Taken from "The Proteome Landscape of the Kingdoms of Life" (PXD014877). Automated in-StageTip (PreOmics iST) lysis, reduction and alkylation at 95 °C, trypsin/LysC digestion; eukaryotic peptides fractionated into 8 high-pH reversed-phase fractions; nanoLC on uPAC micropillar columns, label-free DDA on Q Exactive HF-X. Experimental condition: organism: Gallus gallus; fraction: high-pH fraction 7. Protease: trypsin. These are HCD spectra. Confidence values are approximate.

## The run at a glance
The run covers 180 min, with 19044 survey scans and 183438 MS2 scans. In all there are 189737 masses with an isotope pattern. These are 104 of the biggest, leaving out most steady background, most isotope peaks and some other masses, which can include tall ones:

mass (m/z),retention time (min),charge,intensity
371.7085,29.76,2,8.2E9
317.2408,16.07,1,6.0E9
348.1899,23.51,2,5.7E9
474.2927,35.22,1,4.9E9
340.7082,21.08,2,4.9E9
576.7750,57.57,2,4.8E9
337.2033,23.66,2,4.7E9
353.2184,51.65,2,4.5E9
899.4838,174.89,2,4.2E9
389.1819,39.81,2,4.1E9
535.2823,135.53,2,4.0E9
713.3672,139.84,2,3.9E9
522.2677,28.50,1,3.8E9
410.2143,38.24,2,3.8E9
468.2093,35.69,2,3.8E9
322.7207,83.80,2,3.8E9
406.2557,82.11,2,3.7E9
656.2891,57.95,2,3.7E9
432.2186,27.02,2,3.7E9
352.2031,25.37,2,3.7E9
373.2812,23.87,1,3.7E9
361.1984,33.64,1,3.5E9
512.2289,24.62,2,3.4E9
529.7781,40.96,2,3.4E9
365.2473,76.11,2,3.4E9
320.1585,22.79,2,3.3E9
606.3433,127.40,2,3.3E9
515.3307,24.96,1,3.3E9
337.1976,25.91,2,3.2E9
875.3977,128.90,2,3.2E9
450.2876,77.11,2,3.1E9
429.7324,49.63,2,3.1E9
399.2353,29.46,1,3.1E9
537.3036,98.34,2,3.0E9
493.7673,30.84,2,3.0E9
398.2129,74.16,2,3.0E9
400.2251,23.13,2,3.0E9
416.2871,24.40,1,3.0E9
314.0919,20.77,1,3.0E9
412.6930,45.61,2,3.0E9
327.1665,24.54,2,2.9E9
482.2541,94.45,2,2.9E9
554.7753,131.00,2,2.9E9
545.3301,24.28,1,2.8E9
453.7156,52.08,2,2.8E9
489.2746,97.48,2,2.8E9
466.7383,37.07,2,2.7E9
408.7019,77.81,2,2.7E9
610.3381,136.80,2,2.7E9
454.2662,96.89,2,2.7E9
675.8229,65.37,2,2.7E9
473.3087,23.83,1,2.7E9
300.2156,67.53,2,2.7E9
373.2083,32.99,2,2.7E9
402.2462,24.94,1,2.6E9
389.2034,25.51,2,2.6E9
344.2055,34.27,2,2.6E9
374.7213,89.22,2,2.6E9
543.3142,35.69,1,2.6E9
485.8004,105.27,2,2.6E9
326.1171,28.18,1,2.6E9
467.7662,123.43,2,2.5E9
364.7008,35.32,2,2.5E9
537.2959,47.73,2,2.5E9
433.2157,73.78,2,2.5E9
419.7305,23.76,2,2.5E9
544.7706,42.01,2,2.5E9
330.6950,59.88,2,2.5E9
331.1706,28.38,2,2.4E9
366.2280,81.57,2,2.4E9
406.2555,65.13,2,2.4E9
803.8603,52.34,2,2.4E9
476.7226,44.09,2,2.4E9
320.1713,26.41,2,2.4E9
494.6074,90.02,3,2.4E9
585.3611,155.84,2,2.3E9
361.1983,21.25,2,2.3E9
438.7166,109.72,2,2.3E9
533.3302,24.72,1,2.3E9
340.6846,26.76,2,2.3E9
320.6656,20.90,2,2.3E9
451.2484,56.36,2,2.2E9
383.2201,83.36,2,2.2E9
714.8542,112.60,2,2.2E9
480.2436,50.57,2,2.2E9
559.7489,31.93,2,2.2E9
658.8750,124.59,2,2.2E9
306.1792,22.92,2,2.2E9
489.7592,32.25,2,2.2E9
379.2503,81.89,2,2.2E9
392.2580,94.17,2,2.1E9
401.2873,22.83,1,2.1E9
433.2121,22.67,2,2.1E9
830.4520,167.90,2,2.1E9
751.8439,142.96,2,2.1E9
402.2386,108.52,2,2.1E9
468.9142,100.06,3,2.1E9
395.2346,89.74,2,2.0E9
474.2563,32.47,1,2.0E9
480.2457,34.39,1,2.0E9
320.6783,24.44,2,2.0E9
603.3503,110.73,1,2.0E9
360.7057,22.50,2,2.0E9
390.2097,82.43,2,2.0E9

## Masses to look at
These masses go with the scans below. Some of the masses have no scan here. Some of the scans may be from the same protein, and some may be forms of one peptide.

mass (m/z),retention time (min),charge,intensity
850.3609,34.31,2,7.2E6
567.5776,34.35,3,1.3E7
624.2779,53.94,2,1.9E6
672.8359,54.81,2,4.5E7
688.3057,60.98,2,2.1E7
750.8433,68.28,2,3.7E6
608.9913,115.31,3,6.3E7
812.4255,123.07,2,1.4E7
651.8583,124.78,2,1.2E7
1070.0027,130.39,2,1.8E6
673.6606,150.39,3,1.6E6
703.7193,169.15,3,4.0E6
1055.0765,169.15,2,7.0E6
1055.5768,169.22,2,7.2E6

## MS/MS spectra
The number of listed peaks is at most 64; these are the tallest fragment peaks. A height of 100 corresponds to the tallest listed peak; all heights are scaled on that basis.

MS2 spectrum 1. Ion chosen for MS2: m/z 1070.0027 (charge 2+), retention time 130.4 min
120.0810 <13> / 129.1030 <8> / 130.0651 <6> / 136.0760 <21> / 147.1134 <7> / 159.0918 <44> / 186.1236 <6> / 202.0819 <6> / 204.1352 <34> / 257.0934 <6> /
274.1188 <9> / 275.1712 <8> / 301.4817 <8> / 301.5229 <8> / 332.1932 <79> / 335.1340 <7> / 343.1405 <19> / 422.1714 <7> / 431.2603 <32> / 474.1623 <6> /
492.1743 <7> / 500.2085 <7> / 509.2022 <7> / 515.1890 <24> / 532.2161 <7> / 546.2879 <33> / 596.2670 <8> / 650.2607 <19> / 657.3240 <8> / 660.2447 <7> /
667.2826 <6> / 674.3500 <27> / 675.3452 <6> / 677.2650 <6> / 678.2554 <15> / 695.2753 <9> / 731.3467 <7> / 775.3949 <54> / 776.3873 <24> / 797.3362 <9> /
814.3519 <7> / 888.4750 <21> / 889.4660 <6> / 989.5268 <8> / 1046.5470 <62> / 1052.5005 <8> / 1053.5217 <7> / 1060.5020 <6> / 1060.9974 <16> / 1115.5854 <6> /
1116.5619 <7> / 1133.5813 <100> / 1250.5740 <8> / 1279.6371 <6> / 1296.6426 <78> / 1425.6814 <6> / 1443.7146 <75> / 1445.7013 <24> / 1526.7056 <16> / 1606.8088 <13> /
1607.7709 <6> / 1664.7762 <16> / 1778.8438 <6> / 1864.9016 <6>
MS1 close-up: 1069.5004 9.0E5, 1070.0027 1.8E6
Top candidate: WSSNGYFYSGTITQDVGAGK at M+1
Posterior probability: 90%
Alternatives: none found
From: TP53-binding protein 1 (TP53BP1, A0A8V0X611)
Fragment annotation: 1133.5813 (y12), 332.1932 (y4), 1296.6426 (y13), 1443.7146 (y14), 1046.5470 (y11), 775.3949 (y8), 159.0918 (imm W), 204.1352 (y2), 546.2879 (y6), 431.2603 (y5), 674.3500 (y7), 515.1890 (b5-NH3), 136.0760 (imm Y), 888.4750 (y9), 343.1405 (b3-H2O), 678.2554 (b6-NH3), 120.0810 (imm F), 274.1188 (b2), 695.2753 (b6), 129.1030 (y1-H2O), 989.5268 (y10), 657.3240 (y7-NH3), 275.1712 (y3), 1116.5619 (y12-NH3), 532.2161 (b5), 335.1340 (int NGY), 147.1134 (y1), 202.0819 (int SN), 186.1236 (y2-H2O), 667.2826 (a6), 677.2650 (b6-H2O)

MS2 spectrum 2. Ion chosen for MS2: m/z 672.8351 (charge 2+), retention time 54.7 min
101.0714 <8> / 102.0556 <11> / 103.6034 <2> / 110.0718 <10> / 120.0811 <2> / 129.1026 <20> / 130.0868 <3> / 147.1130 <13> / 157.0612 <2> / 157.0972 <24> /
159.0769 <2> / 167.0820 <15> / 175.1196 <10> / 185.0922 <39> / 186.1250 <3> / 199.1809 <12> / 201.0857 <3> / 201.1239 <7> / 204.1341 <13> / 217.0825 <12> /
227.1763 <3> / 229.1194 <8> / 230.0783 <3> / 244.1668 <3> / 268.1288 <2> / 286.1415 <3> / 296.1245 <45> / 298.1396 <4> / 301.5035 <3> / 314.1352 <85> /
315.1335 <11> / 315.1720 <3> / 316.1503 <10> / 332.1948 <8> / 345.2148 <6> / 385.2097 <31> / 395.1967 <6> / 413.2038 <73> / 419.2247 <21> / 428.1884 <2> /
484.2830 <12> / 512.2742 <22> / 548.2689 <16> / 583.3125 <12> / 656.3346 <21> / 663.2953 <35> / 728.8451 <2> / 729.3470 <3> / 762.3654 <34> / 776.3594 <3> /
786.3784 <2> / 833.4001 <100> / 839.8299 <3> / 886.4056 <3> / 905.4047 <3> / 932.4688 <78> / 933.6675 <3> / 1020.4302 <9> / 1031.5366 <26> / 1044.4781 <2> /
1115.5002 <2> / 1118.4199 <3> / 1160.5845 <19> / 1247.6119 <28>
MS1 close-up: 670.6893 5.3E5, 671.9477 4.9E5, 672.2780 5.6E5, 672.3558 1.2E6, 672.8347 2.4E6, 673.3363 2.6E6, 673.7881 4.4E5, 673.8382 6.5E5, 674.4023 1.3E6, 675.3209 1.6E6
Top candidate: PSEVVAVDESQGK
Posterior probability: 99%
Alternatives: none found
From: TP53-binding protein 1 (TP53BP1, A0A8V0X611)
Fragment annotation: 833.4001 (y8), 314.1352 (b3), 932.4688 (y9), 413.2038 (b4), 296.1245 (b3-H2O), 185.0922 (b2), 663.2953 (y6), 762.3654 (y7), 385.2097 (a4), 1247.6119 (y12), 1031.5366 (y10), 157.0972 (a2), 512.2742 (b5), 419.2247 (y4), 129.1026 (y1-H2O), 1160.5845 (y11), 548.2689 (y5), 167.0820 (b2-H2O), 204.1341 (y2), 147.1130 (y1), 583.3125 (b6), 217.0825 (int SE), 102.0556 (imm E), 316.1503 (int SEV), 101.0714 (imm Q), 332.1948 (y3), 229.1194 (int EV), 201.1239 (int EV-CO), 395.1967 (b4-H2O), 298.1396 (int SEV-H2O), 286.1415 (a3), 130.0868 (y1-NH3), 186.1250 (y2-H2O)

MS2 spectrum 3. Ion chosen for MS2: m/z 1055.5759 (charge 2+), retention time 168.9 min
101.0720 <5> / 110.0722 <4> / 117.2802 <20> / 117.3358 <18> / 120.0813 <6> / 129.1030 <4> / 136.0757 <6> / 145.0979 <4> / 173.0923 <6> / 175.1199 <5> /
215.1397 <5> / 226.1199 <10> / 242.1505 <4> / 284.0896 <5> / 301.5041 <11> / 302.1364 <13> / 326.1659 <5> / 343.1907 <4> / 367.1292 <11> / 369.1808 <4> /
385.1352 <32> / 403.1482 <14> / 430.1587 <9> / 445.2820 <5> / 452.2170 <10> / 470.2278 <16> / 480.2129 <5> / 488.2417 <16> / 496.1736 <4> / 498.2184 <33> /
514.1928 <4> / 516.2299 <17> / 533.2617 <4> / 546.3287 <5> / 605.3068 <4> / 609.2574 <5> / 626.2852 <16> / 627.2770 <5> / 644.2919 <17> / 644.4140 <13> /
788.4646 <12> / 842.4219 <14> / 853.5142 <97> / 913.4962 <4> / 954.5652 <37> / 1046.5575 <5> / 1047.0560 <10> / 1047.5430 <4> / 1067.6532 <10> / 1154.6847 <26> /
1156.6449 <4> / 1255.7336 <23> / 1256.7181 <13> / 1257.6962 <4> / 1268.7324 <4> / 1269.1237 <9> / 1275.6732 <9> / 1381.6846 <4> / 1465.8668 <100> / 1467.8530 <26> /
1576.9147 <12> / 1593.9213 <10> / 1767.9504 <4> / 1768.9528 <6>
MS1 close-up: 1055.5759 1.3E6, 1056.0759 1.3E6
Top candidate: EGDTIQPLTSITPPLTGQLK at M+1
Posterior probability: 99%
Alternatives: none found
From: TP53-binding protein 1 (TP53BP1, A0A8V0X611)
Fragment annotation: 1465.8668 (y14), 853.5142 (y8), 954.5652 (y9), 498.2184 (b5-H2O), 385.1352 (b4-H2O), 1154.6847 (y11), 1255.7336 (y12), 644.2919 (b6), 516.2299 (b5), 626.2852 (b6-H2O), 403.1482 (b4), 1576.9147 (y15-NH3), 788.4646 (y15-H2O++), 1047.0560 (precursor-NH3++ isotope), 226.1199 (int QP), 1067.6532 (y10), 1593.9213 (y15), 215.1397 (int TI), 445.2820 (y4), 546.3287 (y5), 1046.5575 (precursor-NH3++), 284.0896 (b3-H2O), 101.0720 (imm Q), 129.1030 (y1-H2O), 242.1505 (int IQ)

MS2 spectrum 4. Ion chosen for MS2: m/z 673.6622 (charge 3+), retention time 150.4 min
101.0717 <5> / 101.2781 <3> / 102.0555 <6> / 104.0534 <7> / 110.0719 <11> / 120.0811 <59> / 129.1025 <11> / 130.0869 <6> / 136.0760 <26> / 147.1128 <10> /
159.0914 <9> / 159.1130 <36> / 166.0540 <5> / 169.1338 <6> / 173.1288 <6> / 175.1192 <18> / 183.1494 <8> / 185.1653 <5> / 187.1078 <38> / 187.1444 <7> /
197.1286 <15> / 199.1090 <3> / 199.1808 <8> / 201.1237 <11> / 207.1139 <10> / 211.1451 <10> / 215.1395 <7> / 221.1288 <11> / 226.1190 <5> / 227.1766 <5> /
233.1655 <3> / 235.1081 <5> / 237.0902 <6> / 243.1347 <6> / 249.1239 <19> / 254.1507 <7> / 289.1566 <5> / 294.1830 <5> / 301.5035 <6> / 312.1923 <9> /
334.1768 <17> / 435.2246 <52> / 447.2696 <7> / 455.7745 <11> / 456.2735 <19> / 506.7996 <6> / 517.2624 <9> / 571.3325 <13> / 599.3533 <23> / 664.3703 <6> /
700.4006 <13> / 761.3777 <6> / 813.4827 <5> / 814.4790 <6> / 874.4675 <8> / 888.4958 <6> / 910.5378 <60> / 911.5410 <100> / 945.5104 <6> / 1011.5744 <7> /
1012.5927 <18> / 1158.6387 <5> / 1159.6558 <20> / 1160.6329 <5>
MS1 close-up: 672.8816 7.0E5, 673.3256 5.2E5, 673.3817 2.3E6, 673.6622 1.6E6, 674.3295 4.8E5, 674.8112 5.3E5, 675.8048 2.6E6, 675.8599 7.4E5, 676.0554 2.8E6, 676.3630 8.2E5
Top candidate: no confident match

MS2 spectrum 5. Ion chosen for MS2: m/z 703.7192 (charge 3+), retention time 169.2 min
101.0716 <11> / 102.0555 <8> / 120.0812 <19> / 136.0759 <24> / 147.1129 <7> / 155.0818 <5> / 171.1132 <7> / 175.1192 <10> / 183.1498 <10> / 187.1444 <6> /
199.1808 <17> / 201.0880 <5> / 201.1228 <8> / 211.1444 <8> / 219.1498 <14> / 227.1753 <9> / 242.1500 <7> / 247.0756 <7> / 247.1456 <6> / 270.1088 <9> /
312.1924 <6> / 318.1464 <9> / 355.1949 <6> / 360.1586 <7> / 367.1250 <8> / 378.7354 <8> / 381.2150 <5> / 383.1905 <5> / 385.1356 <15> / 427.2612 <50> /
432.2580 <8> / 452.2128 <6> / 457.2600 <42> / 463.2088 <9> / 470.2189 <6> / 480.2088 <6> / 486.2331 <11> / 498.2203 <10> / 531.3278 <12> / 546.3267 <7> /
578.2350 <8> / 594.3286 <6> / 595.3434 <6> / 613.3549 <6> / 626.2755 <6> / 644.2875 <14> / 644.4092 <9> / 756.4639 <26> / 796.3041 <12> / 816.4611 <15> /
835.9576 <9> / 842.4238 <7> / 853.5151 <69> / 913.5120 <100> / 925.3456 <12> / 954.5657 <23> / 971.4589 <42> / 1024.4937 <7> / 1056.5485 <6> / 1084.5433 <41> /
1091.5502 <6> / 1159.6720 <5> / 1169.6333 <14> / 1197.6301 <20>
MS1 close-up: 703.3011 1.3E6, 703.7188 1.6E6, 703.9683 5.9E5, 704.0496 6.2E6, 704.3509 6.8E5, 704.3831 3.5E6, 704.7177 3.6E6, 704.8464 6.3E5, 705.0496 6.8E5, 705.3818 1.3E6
Top candidate: EGDTIQPLTSITPPLTGQLK
Posterior probability: 90%
Alternatives: none found
From: TP53-binding protein 1 (TP53BP1, A0A8V0X611)
Fragment annotation: 853.5151 (y8), 427.2612 (y8++), 756.4639 (y7), 954.5657 (y9), 385.1356 (b4-H2O), 644.2875 (b6), 101.0716 (imm Q), 498.2203 (b5-H2O), 378.7354 (y7++), 102.0555 (a1), 546.3267 (y5), 147.1129 (y1), 1024.4937 (b10-H2O), 626.2755 (b6-H2O), 613.3549 (int PLTSIT), 594.3286 (int PPLTGQ), 312.1924 (int PLT)
Apparently also in the isolation window: WRPISSDEIIPGDIVSIGR (3+, m/z 704.05): 175.1192 (y1), 432.2580 (y4), 531.3278 (y5), 644.4092 (y6), 816.4611 (y8), 913.5120 (y9), 971.4589 (b8), 1084.5433 (b9), 1197.6301 (b10)

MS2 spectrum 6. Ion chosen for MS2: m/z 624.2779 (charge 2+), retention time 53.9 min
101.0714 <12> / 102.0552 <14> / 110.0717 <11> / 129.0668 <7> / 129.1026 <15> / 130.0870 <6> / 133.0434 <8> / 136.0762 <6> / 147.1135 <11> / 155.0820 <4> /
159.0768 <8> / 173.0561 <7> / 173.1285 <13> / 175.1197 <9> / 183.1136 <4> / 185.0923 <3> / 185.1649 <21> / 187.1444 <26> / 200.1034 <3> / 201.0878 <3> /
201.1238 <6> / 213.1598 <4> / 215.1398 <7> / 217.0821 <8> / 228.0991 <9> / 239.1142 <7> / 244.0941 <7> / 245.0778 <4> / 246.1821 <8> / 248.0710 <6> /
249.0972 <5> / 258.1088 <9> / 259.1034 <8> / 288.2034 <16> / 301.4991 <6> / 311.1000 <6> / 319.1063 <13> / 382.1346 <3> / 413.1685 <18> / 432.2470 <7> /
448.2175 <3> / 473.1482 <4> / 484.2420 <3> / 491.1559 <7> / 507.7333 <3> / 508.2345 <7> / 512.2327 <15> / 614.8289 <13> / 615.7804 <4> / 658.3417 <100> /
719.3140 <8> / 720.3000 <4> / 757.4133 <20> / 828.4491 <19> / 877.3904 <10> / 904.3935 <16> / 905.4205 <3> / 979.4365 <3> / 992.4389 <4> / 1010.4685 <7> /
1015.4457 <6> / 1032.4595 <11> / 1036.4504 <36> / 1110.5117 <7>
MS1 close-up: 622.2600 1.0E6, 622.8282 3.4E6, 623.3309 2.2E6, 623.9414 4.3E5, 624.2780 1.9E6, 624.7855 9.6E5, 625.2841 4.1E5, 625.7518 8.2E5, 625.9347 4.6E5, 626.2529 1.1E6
Top candidate: GDSC(+57.02)AVPEADVK
Posterior probability: 90%
Alternatives: none found
From: TP53-binding protein 1 (TP53BP1, A0A8V0X611)
Fragment annotation: 658.3417 (y6), 757.4133 (y7), 828.4491 (y8), 413.1685 (int PEAD), 129.1026 (y1-H2O), 102.0552 (imm E), 319.1063 (int SC(+57.02)A), 147.1135 (y1), 133.0434 (imm C(cam)), 246.1821 (y2), 491.1559 (b5), 432.2470 (y4), 173.0561 (b2), 130.0870 (y1-NH3), 473.1482 (b5-H2O)

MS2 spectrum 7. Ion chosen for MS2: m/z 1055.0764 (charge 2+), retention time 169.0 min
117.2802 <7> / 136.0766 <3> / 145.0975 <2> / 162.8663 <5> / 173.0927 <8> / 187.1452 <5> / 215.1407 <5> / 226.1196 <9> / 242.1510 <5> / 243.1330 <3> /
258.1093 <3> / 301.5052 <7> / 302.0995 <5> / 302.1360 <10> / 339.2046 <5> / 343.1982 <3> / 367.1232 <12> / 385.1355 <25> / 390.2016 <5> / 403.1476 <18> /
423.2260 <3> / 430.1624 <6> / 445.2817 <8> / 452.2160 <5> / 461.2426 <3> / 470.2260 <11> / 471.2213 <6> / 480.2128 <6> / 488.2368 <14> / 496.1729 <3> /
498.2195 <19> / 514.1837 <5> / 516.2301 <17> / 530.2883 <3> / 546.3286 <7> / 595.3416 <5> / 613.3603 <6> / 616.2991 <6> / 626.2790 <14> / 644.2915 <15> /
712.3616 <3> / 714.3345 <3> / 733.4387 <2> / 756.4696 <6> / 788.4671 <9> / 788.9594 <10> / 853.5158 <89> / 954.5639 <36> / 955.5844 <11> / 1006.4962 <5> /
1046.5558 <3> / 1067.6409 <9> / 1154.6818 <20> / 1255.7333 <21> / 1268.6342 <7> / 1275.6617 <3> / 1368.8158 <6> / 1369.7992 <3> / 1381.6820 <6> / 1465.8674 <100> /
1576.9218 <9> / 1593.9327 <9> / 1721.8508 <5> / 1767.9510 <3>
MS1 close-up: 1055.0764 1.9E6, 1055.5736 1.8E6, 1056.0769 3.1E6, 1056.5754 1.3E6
Same neutral mass as scan 5, at another charge and at about the same time. The peaks in common include that scan's b6, y5, y7, y8 and y9.
Top candidate: EGDTIQPLTSITPPLTGQLK
Posterior probability: 99%
Alternatives: none found
From: TP53-binding protein 1 (TP53BP1, A0A8V0X611)
Fragment annotation: 1465.8674 (y14), 853.5158 (y8), 954.5639 (y9), 385.1355 (b4-H2O), 1255.7333 (y12), 1154.6818 (y11), 498.2195 (b5-H2O), 403.1476 (b4), 516.2301 (b5), 644.2915 (b6), 626.2790 (b6-H2O), 488.2368 (a5), 788.9594 (y15-NH3++), 1067.6409 (y10), 788.4671 (y15-H2O++), 1593.9327 (y15), 226.1196 (int QP), 445.2817 (y4), 546.3286 (y5), 613.3603 (int PLTSIT), 1368.8158 (y13), 756.4696 (y7), 616.2991 (a6), 242.1510 (int IQ), 339.2046 (int IQP), 215.1407 (int TI), 187.1452 (int TI-CO), 302.0995 (b3), 1046.5558 (precursor-NH3++), 343.1982 (int TIQ), 733.4387 (y14++)

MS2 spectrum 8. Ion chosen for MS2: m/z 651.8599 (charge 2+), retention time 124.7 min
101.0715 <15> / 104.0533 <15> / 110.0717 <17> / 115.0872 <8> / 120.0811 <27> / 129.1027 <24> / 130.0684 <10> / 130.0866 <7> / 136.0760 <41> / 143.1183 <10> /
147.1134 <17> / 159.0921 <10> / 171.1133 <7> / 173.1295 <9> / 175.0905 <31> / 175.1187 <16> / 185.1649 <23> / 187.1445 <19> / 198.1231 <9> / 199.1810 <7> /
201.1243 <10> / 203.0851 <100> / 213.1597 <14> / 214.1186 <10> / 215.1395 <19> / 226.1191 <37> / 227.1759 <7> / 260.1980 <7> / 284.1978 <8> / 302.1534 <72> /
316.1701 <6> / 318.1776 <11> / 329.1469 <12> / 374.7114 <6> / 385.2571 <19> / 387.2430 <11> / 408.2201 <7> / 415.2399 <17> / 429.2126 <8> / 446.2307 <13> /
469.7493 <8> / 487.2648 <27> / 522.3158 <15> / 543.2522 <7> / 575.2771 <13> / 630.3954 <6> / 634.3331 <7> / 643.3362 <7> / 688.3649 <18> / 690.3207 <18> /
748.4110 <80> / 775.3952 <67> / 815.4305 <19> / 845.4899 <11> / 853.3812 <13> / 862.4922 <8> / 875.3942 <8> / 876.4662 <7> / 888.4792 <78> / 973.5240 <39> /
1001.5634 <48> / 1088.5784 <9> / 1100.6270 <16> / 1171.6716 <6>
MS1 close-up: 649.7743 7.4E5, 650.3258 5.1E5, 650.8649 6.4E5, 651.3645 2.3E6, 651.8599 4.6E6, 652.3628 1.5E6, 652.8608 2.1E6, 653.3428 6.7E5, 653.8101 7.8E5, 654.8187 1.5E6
Top candidate: MAVILSLEQGNK
Posterior probability: 99%
Alternatives: none found
From: TP53-binding protein 1 (TP53BP1, A0A8V0X611)
Fragment annotation: 203.0851 (b2), 888.4792 (y8), 302.1534 (b3), 775.3952 (y7), 1001.5634 (y9), 175.0905 (a2), 129.1027 (y1-H2O), 185.1649 (int VI-CO), 688.3649 (y6), 415.2399 (b4), 147.1134 (y1), 1100.6270 (y10), 104.0533 (imm M), 101.0715 (imm Q), 213.1597 (int VI), 446.2307 (y4), 575.2771 (y5), 318.1776 (y3), 387.2430 (a4), 143.1183 (int AV-CO), 201.1243 (int LS), 173.1295 (int LS-CO), 284.1978 (int AVI), 429.2126 (y4-NH3), 171.1133 (int AV), 199.1810 (int IL-CO), 130.0866 (y1-NH3), 227.1759 (int IL), 643.3362 (precursor-NH3++), 1171.6716 (y11)

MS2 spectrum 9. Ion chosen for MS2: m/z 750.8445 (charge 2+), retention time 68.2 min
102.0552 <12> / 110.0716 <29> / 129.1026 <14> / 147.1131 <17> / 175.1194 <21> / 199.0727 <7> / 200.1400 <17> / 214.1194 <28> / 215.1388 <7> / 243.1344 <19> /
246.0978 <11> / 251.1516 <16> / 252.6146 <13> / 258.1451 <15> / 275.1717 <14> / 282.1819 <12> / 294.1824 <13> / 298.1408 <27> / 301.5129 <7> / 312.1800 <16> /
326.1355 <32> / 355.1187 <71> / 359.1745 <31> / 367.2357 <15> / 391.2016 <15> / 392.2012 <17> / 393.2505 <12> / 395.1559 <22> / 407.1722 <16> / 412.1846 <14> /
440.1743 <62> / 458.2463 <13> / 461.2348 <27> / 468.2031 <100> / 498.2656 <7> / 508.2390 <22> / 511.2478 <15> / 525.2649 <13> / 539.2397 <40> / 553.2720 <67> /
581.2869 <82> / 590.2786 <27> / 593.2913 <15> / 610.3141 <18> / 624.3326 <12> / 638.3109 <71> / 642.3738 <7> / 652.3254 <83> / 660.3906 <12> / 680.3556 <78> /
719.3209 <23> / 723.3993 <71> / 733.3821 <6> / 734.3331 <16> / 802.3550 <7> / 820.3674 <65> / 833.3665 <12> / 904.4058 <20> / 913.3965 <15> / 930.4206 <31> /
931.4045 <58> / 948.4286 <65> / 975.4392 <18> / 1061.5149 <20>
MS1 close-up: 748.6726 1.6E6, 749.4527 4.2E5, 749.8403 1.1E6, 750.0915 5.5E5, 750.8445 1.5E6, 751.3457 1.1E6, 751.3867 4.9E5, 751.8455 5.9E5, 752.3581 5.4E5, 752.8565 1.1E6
Top candidate: (-17.03)-QDVNIQTEEGEQK
Posterior probability: 99%
Alternatives: none found
From: TP53-binding protein 1 (TP53BP1, A0A8V0X611)
Fragment annotation: 948.4286 (y8), 820.3674 (y7), 440.1743 (b4), 931.4045 (y8-NH3), 326.1355 (b3), 930.4206 (y8-H2O), 298.1408 (a3), 590.2786 (y5), 461.2348 (y4), 719.3209 (y6), 1061.5149 (y9), 147.1131 (y1), 258.1451 (y2-NH3), 275.1717 (y2), 412.1846 (a4), 129.1026 (y1-H2O), 102.0552 (imm E), 199.0727 (a2), 802.3550 (y7-H2O)

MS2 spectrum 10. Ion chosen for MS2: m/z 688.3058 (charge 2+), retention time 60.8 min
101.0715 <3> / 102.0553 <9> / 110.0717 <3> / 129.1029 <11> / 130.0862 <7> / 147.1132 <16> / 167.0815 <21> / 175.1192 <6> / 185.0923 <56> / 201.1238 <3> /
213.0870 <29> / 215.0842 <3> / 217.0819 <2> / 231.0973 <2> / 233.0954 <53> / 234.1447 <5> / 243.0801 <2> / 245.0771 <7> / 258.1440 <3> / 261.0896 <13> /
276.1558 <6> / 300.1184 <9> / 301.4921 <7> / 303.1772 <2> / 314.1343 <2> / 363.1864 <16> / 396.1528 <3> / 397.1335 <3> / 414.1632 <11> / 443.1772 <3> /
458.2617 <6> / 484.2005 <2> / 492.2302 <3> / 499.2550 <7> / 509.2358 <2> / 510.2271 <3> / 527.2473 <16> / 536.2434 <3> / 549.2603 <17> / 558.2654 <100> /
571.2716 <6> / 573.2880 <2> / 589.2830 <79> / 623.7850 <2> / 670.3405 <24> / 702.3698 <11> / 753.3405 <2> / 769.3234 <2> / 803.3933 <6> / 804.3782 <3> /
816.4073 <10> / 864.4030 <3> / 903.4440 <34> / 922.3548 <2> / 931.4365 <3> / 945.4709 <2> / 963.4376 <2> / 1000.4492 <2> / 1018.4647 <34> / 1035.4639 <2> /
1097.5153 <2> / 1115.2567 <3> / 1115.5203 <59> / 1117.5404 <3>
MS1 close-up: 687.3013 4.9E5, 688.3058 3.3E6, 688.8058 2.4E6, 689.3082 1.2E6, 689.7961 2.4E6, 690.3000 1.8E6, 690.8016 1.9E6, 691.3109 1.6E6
Top candidate: EMPDSNLPESEK
Posterior probability: 99%
Alternatives: none found
From: TP53-binding protein 1 (TP53BP1, A0A8V0X611)
Fragment annotation: 558.2654 (y10++), 589.2830 (y5), 1115.5203 (y10), 185.0923 (int PD-CO), 233.0954 (a2), 1018.4647 (y9), 903.4440 (y8), 213.0870 (int PD), 549.2603 (y10-H2O++), 527.2473 (int PDSNL), 147.1132 (y1), 363.1864 (y3), 261.0896 (b2), 702.3698 (y6), 414.1632 (int PDSN), 129.1029 (y1-H2O), 816.4073 (y7), 300.1184 (int PDS), 102.0553 (a1), 130.0862 (y1-NH3), 571.2716 (y5-H2O), 276.1558 (y2), 443.1772 (int PESE), 258.1440 (y2-H2O), 492.2302 (y4), 1000.4492 (y9-H2O), 623.7850 (y11++), 217.0819 (int ES), 769.3234 (b7-H2O), 243.0801 (b2-H2O), 314.1343 (int PES), 1097.5153 (y10-H2O)

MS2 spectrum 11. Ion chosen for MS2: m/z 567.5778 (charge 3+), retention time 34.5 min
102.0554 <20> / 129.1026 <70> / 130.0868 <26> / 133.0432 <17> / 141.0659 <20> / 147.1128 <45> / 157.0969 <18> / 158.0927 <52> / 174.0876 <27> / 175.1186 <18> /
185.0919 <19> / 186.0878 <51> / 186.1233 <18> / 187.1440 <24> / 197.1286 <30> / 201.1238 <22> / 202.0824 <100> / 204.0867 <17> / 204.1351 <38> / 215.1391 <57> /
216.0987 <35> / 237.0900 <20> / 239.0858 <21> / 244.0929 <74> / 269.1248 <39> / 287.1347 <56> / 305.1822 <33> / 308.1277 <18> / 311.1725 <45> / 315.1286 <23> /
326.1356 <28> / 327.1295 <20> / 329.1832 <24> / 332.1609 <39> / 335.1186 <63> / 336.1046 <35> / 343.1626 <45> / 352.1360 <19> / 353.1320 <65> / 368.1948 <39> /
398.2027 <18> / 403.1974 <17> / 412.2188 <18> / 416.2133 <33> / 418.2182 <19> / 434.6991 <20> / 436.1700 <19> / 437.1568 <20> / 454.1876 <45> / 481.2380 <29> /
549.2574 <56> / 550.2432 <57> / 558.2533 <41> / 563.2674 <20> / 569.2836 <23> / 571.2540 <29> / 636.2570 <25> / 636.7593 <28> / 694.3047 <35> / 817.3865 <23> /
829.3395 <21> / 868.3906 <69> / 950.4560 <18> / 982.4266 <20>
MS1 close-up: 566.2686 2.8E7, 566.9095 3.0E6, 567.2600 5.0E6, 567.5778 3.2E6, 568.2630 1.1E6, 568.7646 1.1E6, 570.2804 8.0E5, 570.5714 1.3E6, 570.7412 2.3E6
Top candidate: NAEIC(+57.02)ENPSDHQER at M+2
Posterior probability: 90%
Alternatives: none found
From: TP53-binding protein 1 (TP53BP1, A0A8V0X611)
Fragment annotation: 868.3906 (y7), 287.1347 (a3), 158.0927 (a2), 186.0878 (b2), 636.7593 (y10++ isotope), 636.2570 (y10++), 569.2836 (y4), 315.1286 (b3), 434.6991 (y7++), 982.4266 (y8), 102.0554 (imm E), 175.1186 (y1), 133.0432 (imm C(cam))

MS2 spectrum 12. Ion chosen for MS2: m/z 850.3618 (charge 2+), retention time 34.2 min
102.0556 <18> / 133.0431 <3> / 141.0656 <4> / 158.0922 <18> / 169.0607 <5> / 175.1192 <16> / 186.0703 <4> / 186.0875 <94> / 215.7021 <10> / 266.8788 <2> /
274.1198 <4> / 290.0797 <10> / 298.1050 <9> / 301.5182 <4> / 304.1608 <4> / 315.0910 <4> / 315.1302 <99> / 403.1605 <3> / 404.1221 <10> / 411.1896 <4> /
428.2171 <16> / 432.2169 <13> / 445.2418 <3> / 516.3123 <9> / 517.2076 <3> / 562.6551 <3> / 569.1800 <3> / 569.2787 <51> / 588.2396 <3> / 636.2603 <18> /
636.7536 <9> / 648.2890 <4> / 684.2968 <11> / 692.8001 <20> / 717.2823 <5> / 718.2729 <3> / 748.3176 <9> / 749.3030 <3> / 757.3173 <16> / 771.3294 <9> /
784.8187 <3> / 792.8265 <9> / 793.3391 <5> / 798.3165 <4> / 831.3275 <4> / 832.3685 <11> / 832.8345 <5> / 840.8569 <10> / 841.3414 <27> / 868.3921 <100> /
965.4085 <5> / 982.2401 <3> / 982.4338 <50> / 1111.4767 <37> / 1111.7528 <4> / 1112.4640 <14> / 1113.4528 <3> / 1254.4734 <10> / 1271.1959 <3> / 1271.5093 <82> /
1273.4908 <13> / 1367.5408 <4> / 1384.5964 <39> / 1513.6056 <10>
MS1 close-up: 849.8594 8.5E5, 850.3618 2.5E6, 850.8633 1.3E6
Top candidate: NAEIC(+57.02)ENPSDHQER at M+1
Posterior probability: 99%
Alternatives: none found
From: TP53-binding protein 1 (TP53BP1, A0A8V0X611)
Fragment annotation: 868.3921 (y7), 315.1302 (b3), 186.0875 (b2), 1271.5093 (y10), 569.2787 (y4), 982.4338 (y8), 1384.5964 (y11), 1111.4767 (y9), 841.3414 (precursor-NH3++), 692.8001 (y11++), 158.0922 (a2), 102.0556 (imm E), 636.2603 (y10++), 428.2171 (b4), 175.1192 (y1), 757.3173 (y12++), 432.2169 (y3), 684.2968 (y5), 1254.4734 (y10-NH3), 404.1221 (int C(+57.02)EN), 1513.6056 (y12), 290.0797 (int C(+57.02)E), 840.8569 (precursor-H2O++), 792.8265 (y13++), 748.3176 (y12-H2O++), 771.3294 (y6), 298.1050 (b3-NH3), 717.2823 (b6), 169.0607 (b2-NH3), 965.4085 (y8-NH3), 304.1608 (y2), 274.1198 (int IC(+57.02)), 831.3275 (b7), 411.1896 (b4-NH3), 1367.5408 (y11-NH3), 588.2396 (b5), 517.2076 (int IC(+57.02)EN), 133.0431 (imm C(cam))

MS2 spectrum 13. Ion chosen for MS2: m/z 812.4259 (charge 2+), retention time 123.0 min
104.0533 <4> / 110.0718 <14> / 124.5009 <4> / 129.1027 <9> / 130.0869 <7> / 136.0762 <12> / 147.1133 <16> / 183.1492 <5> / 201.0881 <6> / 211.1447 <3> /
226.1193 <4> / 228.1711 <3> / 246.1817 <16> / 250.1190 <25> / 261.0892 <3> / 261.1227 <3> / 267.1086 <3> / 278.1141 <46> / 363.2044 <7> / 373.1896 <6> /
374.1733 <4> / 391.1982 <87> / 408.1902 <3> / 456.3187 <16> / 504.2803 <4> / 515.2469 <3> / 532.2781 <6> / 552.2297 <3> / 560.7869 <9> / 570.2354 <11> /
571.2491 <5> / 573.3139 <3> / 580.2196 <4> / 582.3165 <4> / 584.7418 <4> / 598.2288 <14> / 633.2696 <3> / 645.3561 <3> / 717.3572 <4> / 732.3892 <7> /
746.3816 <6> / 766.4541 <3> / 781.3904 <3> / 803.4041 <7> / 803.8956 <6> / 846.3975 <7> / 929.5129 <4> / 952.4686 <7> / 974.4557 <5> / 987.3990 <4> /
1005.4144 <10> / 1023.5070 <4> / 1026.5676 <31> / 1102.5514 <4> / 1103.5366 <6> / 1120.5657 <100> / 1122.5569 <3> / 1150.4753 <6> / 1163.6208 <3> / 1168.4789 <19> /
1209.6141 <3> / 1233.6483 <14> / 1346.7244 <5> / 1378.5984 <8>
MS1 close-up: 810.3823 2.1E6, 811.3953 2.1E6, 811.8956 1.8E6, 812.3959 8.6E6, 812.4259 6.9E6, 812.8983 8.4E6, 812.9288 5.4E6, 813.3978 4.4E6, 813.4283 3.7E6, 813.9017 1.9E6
Top candidate: NYLLPAGYSLQEQK
Posterior probability: 99%
Alternatives: none found
From: TP53-binding protein 1 (TP53BP1, A0A8V0X611)
Fragment annotation: 1120.5657 (y10), 391.1982 (b3), 278.1141 (b2), 250.1190 (a2), 147.1133 (y1), 1233.6483 (y11), 136.0762 (imm Y), 560.7869 (y10++), 129.1027 (y1-H2O), 952.4686 (y8), 363.2044 (a3), 130.0869 (y1-NH3), 732.3892 (y6), 1103.5366 (y10-NH3), 532.2781 (y4), 373.1896 (b3-H2O), 183.1492 (int LP-CO), 1346.7244 (y12), 1023.5070 (y9), 504.2803 (b4), 226.1193 (int PAG), 1102.5514 (y10-H2O), 374.1733 (b3-NH3), 645.3561 (y5), 211.1447 (int LP), 261.0892 (b2-NH3), 515.2469 (y4-NH3)
Apparently also in the isolation window: EAMEHPYFYPIVK (2+, m/z 812.40): 201.0881 (b2), 246.1817 (y2), 456.3187 (y4), 598.2288 (b5), 766.4541 (y6), 929.5129 (y7), 1005.4144 (b8), 1026.5676 (y8), 1163.6208 (y9), 1168.4789 (b9)

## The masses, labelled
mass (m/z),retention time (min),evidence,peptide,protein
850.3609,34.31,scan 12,NAEIC(+57.02)ENPSDHQER at M+1,TP53BP1
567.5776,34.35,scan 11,NAEIC(+57.02)ENPSDHQER at M+2,TP53BP1
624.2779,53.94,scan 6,GDSC(+57.02)AVPEADVK,TP53BP1
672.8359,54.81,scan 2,PSEVVAVDESQGK,TP53BP1
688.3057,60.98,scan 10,EMPDSNLPESEK,TP53BP1
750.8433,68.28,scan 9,(-17.03)-QDVNIQTEEGEQK,TP53BP1
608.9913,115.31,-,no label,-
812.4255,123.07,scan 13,NYLLPAGYSLQEQK,TP53BP1
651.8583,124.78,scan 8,MAVILSLEQGNK,TP53BP1
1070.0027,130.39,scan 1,WSSNGYFYSGTITQDVGAGK at M+1,TP53BP1
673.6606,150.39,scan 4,no label,-
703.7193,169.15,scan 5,EGDTIQPLTSITPPLTGQLK,TP53BP1
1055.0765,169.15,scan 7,EGDTIQPLTSITPPLTGQLK,TP53BP1
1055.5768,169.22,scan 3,EGDTIQPLTSITPPLTGQLK at M+1,TP53BP1

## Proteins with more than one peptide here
- Scans 1, 2, 3, 5, 6, 7, 8, 9, 10, 11, 12 and 13: 9 peptides of TP53-binding protein 1 (TP53BP1, A0A8V0X611). These scans cover residues 224-235, 822-841, 895-906, 989-1002, 1052-1064, 1113-1125, 1428-1447, 1517-1528 and 1773-1786 of its 1900 residues.